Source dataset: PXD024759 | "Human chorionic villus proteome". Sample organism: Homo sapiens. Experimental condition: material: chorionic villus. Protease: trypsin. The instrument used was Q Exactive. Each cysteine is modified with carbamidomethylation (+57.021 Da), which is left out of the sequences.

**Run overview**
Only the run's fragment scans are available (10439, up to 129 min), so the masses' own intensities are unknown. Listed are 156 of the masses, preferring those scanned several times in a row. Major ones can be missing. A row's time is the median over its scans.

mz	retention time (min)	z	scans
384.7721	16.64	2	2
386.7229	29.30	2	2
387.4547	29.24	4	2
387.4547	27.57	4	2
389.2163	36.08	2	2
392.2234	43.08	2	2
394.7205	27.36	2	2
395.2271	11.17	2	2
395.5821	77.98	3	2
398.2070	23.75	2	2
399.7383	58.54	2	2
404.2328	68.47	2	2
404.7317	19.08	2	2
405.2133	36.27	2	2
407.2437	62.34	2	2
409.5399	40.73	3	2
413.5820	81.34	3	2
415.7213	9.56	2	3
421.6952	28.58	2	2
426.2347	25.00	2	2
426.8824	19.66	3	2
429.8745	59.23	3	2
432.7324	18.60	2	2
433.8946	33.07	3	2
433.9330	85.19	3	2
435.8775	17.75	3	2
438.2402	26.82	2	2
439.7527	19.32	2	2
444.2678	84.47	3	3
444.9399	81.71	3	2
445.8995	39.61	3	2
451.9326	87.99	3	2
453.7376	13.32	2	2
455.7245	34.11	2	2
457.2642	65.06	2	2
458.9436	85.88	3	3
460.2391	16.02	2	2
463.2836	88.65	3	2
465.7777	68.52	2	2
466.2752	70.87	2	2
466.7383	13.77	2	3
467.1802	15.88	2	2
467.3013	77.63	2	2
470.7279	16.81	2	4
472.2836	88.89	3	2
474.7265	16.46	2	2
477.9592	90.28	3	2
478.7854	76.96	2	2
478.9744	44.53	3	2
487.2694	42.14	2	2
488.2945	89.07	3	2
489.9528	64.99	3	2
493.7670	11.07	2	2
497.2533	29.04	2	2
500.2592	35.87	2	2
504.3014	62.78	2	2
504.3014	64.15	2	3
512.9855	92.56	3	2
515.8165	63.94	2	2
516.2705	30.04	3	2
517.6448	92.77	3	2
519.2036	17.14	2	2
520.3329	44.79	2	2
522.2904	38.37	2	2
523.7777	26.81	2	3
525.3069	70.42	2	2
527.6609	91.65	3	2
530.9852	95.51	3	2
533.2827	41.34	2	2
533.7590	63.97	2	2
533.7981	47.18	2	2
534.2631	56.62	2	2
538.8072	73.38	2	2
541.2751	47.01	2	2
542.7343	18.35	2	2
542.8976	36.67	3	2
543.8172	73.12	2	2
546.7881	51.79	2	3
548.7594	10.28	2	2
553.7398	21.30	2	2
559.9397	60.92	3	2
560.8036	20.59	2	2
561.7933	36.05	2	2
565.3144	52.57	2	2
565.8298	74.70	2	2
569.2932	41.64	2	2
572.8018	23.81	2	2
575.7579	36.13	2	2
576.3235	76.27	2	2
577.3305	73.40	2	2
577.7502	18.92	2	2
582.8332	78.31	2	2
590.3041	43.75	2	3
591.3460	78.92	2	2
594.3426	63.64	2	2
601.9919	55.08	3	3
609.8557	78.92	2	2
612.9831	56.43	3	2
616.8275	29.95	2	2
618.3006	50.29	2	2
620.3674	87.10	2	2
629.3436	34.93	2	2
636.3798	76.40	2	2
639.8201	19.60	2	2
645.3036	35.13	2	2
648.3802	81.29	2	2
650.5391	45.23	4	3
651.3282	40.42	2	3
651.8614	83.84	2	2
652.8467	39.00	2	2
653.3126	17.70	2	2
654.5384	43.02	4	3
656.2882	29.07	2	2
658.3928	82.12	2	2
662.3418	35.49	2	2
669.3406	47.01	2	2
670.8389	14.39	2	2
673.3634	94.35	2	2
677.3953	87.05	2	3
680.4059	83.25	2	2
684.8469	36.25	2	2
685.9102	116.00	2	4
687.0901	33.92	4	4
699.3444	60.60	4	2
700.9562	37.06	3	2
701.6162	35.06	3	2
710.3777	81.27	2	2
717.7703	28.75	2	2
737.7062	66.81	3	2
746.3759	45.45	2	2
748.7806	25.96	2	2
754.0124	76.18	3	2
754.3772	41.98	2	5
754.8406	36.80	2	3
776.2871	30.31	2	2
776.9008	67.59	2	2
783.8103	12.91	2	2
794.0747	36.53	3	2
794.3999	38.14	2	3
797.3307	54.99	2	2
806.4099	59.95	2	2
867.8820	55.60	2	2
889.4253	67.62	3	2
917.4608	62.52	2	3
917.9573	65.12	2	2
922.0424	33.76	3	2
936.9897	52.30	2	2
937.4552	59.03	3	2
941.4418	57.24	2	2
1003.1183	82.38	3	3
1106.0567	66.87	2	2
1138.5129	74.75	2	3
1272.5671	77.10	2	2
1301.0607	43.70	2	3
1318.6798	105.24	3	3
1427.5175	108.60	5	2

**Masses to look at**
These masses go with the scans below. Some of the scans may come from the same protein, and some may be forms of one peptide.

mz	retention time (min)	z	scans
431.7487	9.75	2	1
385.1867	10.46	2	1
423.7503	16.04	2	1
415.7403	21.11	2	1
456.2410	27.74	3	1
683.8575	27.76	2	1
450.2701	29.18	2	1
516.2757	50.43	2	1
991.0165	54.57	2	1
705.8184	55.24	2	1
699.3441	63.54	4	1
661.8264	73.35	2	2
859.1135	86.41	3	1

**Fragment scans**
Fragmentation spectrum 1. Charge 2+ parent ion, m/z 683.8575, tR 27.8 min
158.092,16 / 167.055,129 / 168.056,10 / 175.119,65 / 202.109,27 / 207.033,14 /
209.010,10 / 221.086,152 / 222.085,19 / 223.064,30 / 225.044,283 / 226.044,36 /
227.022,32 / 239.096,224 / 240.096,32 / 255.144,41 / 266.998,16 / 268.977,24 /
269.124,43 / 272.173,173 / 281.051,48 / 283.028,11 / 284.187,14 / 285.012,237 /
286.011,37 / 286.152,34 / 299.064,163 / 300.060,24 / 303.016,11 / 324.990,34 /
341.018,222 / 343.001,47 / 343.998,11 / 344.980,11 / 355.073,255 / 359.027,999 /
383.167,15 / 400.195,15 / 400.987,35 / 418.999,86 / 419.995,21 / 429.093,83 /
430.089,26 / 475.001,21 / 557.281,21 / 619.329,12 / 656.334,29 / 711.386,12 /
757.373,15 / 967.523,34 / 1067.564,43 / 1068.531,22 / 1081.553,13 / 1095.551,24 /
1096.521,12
Likeliest peptide: ERNPLTPASEPR - good
Marked peaks: 158.092 -> y1-NH3, 175.119 -> y1, 255.144 -> y2-NH3, 269.124 -> b2-NH3, 272.173 -> y2, 286.152 -> b2, 383.167 -> b3-NH3, 400.195 -> b3, 619.329 -> y11(2+), 656.334 -> y6, 711.386 -> b6, 757.373 -> y7, 967.523 -> y9, 1081.553 -> y10, 1095.551 -> b10

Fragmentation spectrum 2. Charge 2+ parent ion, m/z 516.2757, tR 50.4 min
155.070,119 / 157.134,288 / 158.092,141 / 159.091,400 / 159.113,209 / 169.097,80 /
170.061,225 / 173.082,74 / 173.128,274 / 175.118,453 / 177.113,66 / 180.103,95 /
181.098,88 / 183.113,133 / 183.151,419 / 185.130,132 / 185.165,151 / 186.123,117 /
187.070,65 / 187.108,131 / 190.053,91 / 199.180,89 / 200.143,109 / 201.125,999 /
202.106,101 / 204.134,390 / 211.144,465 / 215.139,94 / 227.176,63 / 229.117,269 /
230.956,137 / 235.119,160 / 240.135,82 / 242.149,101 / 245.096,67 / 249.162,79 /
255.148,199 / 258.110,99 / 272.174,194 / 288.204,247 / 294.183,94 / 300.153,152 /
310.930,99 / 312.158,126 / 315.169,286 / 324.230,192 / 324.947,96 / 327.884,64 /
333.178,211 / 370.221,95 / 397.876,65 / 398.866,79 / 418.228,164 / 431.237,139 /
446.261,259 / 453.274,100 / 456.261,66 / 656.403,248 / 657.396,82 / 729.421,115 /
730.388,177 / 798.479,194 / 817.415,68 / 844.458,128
Likeliest peptide: DLM[Oxidation]PLLEGK - firm
Marked peaks: 186.123 -> y2-H2O, 187.108 -> y2-NH3, 201.125 -> a2, 204.134 -> y2, 229.117 -> b2, 300.153 -> int LEG, 312.158 -> b3-CH4SO, 315.169 -> y3-H2O, 324.230 -> int PLL, 333.178 -> y3, 446.261 -> y4, 656.403 -> y6

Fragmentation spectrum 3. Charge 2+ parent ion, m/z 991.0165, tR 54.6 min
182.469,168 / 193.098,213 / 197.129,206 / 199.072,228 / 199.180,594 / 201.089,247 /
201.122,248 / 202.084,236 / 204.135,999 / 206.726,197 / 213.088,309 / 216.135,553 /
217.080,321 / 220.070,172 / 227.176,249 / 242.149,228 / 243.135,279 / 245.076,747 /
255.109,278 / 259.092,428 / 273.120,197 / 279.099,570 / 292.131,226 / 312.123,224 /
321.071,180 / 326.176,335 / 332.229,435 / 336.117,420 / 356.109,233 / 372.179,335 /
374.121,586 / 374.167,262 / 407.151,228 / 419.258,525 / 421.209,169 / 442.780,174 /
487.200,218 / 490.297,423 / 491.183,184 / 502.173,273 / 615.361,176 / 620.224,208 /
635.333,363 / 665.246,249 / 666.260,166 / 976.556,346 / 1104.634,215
Likeliest peptide: no reliable match

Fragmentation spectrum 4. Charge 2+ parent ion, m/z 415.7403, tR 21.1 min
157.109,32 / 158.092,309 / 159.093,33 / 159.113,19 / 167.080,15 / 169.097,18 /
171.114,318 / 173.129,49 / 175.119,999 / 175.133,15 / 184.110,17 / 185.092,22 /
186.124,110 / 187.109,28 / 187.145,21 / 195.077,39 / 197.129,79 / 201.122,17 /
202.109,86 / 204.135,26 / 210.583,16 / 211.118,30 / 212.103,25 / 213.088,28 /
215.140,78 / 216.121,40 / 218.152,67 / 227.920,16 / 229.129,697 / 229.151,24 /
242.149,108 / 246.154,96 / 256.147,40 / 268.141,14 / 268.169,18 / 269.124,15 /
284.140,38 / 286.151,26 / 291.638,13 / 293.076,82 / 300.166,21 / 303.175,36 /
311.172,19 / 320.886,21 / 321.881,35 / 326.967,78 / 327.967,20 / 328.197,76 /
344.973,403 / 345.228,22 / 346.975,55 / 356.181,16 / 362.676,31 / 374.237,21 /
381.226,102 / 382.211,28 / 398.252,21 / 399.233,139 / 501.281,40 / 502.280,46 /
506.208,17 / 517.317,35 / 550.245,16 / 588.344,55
Likeliest peptide: ELATLQR - tentative
Marked peaks: 157.109 -> y1-H2O, 158.092 -> y1-NH3, 175.119 -> y1, 215.140 -> a2, 286.151 -> y2-NH3, 303.175 -> y2, 398.252 -> y3-H2O, 399.233 -> y3-NH3, 517.317 -> y4, 588.344 -> y5

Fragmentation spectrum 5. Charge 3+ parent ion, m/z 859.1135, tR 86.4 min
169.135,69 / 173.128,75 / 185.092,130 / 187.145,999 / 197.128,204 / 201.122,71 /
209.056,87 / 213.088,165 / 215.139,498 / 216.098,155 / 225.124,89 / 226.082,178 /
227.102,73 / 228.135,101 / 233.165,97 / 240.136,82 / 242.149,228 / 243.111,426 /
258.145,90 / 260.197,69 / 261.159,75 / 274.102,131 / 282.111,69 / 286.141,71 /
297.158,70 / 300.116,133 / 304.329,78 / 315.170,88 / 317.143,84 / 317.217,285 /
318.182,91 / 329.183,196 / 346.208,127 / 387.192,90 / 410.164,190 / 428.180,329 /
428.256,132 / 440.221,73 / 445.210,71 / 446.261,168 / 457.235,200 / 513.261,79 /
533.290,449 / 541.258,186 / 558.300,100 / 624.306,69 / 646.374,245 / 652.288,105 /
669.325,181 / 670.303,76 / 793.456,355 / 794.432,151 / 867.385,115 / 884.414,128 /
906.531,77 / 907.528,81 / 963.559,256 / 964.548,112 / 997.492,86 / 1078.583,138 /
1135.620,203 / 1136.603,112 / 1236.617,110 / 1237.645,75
Likeliest peptide: unassigned

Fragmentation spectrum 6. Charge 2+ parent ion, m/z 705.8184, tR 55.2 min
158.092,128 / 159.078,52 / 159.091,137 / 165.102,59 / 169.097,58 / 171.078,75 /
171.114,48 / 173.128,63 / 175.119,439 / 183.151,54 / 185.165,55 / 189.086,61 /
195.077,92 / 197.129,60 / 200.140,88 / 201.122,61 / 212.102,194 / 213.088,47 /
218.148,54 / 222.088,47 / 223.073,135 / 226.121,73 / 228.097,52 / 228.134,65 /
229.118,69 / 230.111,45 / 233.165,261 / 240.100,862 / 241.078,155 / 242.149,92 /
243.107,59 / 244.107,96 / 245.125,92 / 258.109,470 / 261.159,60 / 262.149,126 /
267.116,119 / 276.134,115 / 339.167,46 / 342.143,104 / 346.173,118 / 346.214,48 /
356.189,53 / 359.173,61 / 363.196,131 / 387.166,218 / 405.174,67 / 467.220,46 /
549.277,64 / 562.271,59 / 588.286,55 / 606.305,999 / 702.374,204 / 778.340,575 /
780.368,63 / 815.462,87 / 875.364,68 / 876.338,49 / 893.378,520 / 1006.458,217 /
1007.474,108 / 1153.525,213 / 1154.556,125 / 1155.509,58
Likeliest peptide: EQFLDGDGWTSR - firm
Marked peaks: 158.092 -> y1-NH3, 159.091 -> imm(W), 171.078 -> int TS-H2O, 175.119 -> y1, 189.086 -> int TS, 201.122 -> int LD-CO, 229.118 -> int LD, 230.111 -> a2, 233.165 -> int FL-CO, 240.100 -> b2-H2O, 241.078 -> b2-NH3, 244.107 -> int GW, 245.125 -> y2-NH3, 258.109 -> b2, 261.159 -> int FL, 262.149 -> y2, 276.134 -> int QF, 346.173 -> y3-NH3, 363.196 -> y3, 387.166 -> b3-H2O, 405.174 -> b3, 549.277 -> y4, 588.286 -> y5-H2O, 606.305 -> y5, 778.340 -> y7, 875.364 -> y8-H2O, 876.338 -> y8-NH3, 893.378 -> y8, 1006.458 -> y9, 1153.525 -> y10

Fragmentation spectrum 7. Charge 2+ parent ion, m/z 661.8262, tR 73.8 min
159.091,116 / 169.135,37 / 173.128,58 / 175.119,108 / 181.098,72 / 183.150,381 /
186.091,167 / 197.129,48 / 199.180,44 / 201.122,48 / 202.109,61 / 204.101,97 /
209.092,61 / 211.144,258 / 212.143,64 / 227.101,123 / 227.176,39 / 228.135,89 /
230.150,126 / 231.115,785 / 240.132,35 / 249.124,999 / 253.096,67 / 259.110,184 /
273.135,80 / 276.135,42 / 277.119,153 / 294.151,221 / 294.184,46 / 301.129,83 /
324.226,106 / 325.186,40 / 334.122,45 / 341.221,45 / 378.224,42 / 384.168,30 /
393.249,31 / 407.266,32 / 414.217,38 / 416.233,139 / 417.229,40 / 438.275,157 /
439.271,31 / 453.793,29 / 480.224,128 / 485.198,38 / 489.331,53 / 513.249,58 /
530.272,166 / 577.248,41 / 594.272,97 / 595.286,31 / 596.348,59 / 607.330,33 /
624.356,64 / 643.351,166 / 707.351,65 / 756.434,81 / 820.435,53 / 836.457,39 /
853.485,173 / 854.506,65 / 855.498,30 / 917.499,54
Likeliest peptide: EFEPLLNWM[Oxidation]K - firm
Marked peaks: 159.091 -> imm(W), 230.150 -> y2-CH4SO, 249.124 -> a2, 259.110 -> b2-H2O, 277.119 -> b2, 294.151 -> y2, 324.226 -> int PLL, 341.221 -> int LLN, 414.217 -> int LNW, 416.233 -> y3-CH4SO, 438.275 -> int PLLN, 480.224 -> y3, 485.198 -> b4-H2O, 530.272 -> y4-CH4SO, 577.248 -> y4-NH3, 594.272 -> y4, 624.356 -> int PLLNW, 707.351 -> y5, 820.435 -> y6, 917.499 -> y7

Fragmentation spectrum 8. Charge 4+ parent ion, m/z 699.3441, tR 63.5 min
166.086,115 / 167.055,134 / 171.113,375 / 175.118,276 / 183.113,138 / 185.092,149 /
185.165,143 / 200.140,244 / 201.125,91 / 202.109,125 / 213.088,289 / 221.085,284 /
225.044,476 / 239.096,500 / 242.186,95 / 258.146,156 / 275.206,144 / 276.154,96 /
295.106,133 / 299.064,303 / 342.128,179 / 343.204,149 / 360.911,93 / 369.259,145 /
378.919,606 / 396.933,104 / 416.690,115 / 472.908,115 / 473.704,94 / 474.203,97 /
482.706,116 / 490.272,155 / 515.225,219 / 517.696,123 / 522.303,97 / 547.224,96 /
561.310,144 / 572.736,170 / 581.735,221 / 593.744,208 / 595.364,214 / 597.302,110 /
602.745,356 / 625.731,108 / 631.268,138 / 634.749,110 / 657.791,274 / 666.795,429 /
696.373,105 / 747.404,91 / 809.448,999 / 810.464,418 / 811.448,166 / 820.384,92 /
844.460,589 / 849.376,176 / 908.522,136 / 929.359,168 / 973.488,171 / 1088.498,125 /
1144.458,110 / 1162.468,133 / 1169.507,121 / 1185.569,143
Likeliest peptide: LVRPEVDVM[Oxidation]CTAFHDNEETFLKK - tentative
Marked peaks: 185.165 -> a2, 275.206 -> y2, 369.259 -> b3, 595.364 -> b5, 809.448 -> b7, 908.522 -> b8

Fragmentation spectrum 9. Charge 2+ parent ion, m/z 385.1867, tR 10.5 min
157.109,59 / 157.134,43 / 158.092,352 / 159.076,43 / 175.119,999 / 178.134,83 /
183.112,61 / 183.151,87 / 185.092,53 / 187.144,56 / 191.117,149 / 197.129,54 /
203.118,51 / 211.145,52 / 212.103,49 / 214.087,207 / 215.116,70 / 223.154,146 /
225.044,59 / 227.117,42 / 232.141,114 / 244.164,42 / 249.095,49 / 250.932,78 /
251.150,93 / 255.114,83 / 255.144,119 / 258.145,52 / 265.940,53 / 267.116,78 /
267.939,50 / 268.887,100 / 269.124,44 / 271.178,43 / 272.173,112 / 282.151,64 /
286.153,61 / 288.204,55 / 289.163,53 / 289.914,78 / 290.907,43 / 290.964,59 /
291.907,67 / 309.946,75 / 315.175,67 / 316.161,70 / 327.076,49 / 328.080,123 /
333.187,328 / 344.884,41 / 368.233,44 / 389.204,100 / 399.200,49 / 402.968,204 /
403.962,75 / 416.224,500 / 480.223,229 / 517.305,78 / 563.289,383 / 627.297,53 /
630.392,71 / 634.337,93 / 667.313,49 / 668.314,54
Likeliest peptide: AAFM[Oxidation]TGR - firm
Marked peaks: 157.109 -> y1-H2O, 158.092 -> y1-NH3, 175.119 -> y1, 215.116 -> y2-NH3, 232.141 -> y2, 315.175 -> y3-H2O, 316.161 -> y3-NH3, 333.187 -> y3, 416.224 -> y4-CH4SO, 480.223 -> y4, 563.289 -> y5-CH4SO, 627.297 -> y5

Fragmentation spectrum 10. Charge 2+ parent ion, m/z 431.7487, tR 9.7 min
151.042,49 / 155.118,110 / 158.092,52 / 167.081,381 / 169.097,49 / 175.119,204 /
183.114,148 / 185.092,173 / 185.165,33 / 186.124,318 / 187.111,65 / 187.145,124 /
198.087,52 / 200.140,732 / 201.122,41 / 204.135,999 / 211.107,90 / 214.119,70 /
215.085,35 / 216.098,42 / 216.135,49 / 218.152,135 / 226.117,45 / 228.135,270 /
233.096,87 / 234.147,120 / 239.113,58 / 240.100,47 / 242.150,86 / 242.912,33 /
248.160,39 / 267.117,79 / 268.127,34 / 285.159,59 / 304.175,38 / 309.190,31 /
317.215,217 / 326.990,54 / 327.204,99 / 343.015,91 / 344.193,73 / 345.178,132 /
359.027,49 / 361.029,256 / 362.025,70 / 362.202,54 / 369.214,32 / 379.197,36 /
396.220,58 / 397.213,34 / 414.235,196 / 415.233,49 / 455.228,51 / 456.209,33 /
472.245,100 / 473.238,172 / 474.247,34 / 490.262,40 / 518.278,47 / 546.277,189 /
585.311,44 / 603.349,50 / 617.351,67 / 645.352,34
Likeliest peptide: RFQNVAK - good
Marked peaks: 200.140 -> y2-H2O, 201.122 -> y2-NH3, 216.135 -> y4(2+), 218.152 -> y2, 304.175 -> b2, 317.215 -> y3, 345.178 -> y6-NH3(2+), 414.235 -> y4-NH3, 546.277 -> b4, 617.351 -> a5, 645.352 -> b5

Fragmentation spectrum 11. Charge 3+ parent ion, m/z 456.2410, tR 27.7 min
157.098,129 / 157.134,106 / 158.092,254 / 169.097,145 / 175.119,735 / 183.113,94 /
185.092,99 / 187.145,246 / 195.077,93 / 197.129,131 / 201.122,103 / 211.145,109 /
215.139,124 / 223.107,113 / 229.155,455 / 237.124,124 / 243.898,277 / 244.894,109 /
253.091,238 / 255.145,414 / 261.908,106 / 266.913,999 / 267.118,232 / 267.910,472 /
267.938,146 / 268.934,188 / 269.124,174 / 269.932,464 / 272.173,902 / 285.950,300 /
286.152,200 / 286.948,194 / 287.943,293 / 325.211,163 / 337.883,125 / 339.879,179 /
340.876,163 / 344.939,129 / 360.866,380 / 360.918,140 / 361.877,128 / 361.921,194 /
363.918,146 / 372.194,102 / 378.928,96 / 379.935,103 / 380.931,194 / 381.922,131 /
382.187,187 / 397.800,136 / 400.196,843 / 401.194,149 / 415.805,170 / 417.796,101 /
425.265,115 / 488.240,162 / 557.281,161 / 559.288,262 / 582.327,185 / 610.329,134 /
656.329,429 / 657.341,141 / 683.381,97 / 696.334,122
Same neutral mass as scan 1, at another charge and at about the same time. Shared peaks include that scan's b2, b3, y1, y2 and y6.
Likeliest peptide: ERNPLTPASEPR - firm
Marked peaks: 158.092 -> y1-NH3, 175.119 -> y1, 255.145 -> y2-NH3, 269.124 -> b2-NH3, 272.173 -> y2, 286.152 -> b2, 372.194 -> a3, 382.187 -> b3-H2O, 400.196 -> b3, 488.240 -> y4, 559.288 -> y5, 610.329 -> b5, 656.329 -> y6

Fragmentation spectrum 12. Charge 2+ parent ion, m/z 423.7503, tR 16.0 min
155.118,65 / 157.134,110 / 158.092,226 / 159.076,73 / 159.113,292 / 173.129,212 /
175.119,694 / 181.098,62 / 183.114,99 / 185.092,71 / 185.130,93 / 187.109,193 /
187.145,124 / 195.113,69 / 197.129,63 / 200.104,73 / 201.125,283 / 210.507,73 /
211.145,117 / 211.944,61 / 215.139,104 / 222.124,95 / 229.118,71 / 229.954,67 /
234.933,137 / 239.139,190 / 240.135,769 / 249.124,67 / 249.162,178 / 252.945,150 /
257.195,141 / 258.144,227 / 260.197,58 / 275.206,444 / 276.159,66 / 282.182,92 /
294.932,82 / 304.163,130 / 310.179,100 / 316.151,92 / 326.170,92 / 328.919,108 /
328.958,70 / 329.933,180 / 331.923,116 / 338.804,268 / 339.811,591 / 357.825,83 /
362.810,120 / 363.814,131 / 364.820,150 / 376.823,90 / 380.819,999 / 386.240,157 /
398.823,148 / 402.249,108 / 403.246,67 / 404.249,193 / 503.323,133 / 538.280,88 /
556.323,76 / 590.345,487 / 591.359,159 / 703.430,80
Likeliest peptide: [Acetyl]-TISVEKK - firm
Marked peaks: 239.139 -> b2-H2O, 257.195 -> y2-H2O, 275.206 -> y2, 326.170 -> b3-H2O, 386.240 -> y3-H2O, 404.249 -> y3, 503.323 -> y4, 590.345 -> y5, 703.430 -> y6

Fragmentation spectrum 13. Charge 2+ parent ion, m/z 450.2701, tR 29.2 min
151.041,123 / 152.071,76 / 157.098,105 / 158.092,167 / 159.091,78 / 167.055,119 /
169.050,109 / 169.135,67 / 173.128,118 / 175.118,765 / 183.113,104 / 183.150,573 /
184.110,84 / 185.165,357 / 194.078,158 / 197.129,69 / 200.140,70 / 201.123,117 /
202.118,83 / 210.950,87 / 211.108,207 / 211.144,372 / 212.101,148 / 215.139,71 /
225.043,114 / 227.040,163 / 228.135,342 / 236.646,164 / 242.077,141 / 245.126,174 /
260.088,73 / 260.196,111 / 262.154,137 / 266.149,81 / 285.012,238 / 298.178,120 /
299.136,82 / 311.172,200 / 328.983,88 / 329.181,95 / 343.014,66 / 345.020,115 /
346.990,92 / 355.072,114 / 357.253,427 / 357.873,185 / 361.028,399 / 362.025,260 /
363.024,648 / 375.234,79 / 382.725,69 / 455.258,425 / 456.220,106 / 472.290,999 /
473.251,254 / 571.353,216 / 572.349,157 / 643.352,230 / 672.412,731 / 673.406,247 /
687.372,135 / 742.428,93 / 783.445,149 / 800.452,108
Likeliest peptide: VQTVPLSR - firm
Marked peaks: 158.092 -> y1-NH3, 175.118 -> y1, 200.140 -> a2, 211.108 -> b2-NH3, 228.135 -> b2, 236.646 -> y4(2+), 245.126 -> y2-NH3, 262.154 -> y2, 298.178 -> int TVP, 311.172 -> b3-H2O, 329.181 -> b3, 375.234 -> y3, 455.258 -> y4-NH3, 472.290 -> y4, 571.353 -> y5, 672.412 -> y6, 783.445 -> y7-NH3, 800.452 -> y7

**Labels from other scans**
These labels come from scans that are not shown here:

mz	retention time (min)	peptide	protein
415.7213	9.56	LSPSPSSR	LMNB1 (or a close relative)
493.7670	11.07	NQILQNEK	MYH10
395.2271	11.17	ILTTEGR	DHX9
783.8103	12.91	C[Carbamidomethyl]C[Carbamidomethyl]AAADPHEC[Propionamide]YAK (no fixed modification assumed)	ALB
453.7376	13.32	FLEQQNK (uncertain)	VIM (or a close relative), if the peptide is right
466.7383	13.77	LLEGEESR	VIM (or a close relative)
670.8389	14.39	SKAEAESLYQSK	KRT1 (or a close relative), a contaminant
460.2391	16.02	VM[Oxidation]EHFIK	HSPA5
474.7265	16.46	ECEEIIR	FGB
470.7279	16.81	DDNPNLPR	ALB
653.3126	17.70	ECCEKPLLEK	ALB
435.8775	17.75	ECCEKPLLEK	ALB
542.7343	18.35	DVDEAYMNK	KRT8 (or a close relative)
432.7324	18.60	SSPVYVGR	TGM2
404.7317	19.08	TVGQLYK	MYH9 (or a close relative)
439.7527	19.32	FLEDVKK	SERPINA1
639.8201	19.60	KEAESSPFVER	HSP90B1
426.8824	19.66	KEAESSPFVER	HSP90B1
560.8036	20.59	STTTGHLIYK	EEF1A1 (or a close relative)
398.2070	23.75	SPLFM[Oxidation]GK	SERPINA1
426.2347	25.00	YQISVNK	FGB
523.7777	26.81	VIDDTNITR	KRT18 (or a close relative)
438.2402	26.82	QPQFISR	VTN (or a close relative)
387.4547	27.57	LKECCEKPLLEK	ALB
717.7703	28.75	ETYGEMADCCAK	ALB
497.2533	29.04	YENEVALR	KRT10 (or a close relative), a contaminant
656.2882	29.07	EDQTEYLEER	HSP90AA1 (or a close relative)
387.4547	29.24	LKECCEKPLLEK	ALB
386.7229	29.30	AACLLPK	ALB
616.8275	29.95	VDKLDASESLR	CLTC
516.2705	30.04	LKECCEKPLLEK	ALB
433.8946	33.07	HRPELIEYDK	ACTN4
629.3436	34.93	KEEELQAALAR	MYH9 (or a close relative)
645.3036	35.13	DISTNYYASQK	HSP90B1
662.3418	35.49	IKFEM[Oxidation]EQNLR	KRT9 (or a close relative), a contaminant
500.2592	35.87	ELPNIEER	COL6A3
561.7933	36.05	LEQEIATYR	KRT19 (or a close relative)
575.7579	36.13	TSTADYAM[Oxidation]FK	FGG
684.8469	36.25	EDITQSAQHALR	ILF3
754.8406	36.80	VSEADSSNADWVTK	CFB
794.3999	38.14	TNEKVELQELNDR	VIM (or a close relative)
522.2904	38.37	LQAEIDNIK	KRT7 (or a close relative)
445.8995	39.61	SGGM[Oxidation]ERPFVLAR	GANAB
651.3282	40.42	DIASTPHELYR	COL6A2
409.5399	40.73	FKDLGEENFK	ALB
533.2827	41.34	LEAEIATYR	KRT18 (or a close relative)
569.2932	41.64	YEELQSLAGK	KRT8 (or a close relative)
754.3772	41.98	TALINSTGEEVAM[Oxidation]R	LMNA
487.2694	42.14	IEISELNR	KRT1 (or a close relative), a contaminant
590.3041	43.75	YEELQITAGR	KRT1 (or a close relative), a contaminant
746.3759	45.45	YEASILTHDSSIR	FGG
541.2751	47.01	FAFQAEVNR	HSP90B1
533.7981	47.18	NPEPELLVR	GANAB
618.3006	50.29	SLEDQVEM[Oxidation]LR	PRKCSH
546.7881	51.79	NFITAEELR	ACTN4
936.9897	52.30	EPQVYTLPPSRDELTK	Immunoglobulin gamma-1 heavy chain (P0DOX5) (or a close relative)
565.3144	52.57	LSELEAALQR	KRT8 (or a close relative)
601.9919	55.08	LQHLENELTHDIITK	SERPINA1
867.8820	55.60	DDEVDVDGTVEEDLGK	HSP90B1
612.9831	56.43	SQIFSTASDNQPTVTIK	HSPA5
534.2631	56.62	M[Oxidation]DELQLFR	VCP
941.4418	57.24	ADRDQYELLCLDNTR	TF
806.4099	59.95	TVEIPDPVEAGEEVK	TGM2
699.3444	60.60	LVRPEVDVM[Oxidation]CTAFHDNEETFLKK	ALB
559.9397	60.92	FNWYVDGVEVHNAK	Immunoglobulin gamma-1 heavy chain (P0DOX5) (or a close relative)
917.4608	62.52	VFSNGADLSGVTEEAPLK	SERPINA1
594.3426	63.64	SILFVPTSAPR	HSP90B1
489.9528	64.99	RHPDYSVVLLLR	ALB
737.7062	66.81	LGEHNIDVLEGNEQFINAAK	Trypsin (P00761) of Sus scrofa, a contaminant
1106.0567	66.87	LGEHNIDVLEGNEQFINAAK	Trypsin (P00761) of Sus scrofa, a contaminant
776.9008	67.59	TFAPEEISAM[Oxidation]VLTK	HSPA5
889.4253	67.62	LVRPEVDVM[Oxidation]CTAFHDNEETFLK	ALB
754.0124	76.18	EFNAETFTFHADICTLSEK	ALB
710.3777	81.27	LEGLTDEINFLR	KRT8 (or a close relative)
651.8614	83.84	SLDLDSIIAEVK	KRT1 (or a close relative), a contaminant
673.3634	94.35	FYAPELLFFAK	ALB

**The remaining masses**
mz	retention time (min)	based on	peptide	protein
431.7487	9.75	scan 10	RFQNVAK	HSP90B1 (or a close relative)
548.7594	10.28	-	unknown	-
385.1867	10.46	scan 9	AAFM[Oxidation]TGR	STS
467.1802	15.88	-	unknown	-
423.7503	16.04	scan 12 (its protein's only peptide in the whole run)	[Acetyl]-TISVEKK	FDFT1 (rests on one peptide)
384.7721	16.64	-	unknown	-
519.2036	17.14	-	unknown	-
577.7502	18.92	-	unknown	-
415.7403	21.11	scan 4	ELATLQR (uncertain)	-
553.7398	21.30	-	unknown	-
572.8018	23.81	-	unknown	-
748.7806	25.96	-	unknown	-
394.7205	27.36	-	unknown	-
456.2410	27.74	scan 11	ERNPLTPASEPR	STS
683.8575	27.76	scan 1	ERNPLTPASEPR	STS
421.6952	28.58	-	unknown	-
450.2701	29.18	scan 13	VQTVPLSR	CSH1 (or a close relative)
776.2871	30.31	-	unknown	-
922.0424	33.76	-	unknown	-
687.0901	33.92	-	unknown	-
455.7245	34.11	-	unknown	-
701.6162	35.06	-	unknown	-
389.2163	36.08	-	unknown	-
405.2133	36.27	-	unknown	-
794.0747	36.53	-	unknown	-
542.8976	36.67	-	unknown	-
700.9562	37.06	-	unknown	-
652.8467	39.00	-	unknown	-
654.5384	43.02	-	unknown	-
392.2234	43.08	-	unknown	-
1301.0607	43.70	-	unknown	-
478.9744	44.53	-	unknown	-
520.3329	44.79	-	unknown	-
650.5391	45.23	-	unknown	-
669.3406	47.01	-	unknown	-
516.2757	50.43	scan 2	DLM[Oxidation]PLLEGK	STS
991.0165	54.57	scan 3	unknown	-
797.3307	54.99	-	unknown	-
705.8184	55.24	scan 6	EQFLDGDGWTSR	CALR
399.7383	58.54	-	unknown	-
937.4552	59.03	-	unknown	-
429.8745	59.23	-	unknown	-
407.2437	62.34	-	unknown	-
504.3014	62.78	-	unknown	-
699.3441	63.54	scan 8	LVRPEVDVM[Oxidation]CTAFHDNEETFLKK (uncertain)	ALB, if the peptide is right
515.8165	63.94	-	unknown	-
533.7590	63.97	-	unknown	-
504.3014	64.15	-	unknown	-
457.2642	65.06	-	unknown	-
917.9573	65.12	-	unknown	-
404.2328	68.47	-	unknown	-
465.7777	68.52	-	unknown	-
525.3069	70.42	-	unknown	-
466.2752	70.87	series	likely a PEG-type polymer or detergent, in a series 44.026 Da apart in neutral mass	-
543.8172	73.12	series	likely a PEG-type polymer or detergent, in a series 44.026 Da apart in neutral mass	-
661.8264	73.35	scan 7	EFEPLLNWM[Oxidation]K	HSP90B1
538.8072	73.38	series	likely a PEG-type polymer or detergent, in a series 44.026 Da apart in neutral mass	-
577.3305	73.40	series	likely a PEG-type polymer or detergent, in a series 44.026 Da apart in neutral mass	-
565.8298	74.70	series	likely a PEG-type polymer or detergent, in a series 44.026 Da apart in neutral mass	-
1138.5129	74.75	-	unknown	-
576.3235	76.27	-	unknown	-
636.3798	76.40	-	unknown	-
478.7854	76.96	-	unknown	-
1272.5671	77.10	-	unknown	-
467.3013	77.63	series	likely a PEG-type polymer or detergent, in a series 44.026 Da apart in neutral mass	-
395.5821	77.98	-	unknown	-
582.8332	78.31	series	likely a PEG-type polymer or detergent, in a series 44.026 Da apart in neutral mass	-
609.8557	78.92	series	likely a PEG-type polymer or detergent, in a series 44.026 Da apart in neutral mass	-
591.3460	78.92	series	likely a PEG-type polymer or detergent, in a series 44.026 Da apart in neutral mass	-
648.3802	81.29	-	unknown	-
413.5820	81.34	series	likely a PEG-type polymer or detergent, in a series 44.026 Da apart in neutral mass	-
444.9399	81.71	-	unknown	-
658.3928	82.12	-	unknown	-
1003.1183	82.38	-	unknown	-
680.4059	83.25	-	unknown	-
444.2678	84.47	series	likely a PEG-type polymer or detergent, in a series 44.026 Da apart in neutral mass	-
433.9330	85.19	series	likely a PEG-type polymer or detergent, in a series 44.026 Da apart in neutral mass	-
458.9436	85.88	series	likely a PEG-type polymer or detergent, in a series 44.026 Da apart in neutral mass	-
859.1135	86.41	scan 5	unknown	-
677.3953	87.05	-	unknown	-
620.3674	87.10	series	likely a PEG-type polymer or detergent, in a series 44.026 Da apart in neutral mass	-
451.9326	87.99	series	likely a PEG-type polymer or detergent, in a series 44.026 Da apart in neutral mass	-
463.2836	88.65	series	likely a PEG-type polymer or detergent, in a series 44.026 Da apart in neutral mass	-
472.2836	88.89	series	likely a PEG-type polymer or detergent, in a series 44.026 Da apart in neutral mass	-
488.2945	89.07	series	likely a PEG-type polymer or detergent, in a series 44.026 Da apart in neutral mass	-
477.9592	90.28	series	likely a PEG-type polymer or detergent, in a series 44.026 Da apart in neutral mass	-
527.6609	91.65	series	likely a PEG-type polymer or detergent, in a series 44.026 Da apart in neutral mass	-
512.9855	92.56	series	likely a PEG-type polymer or detergent, in a series 44.026 Da apart in neutral mass	-
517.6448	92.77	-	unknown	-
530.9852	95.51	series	likely a PEG-type polymer or detergent, in a series 44.026 Da apart in neutral mass	-
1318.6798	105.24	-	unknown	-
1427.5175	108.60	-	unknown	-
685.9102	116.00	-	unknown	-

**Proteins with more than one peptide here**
- Scans 1, 2, 9 and 11: 3 peptides of Steryl-sulfatase (STS, P08842). These scans cover residues 80-86, 425-433 and 511-522 of its 583 residues.
- Scans 7 and 10: 2 peptides of Endoplasmin (HSP90B1, P14625). These scans cover residues 587-593 and 614-623 of its 803 residues. 1 of the peptides could also come from a close relative.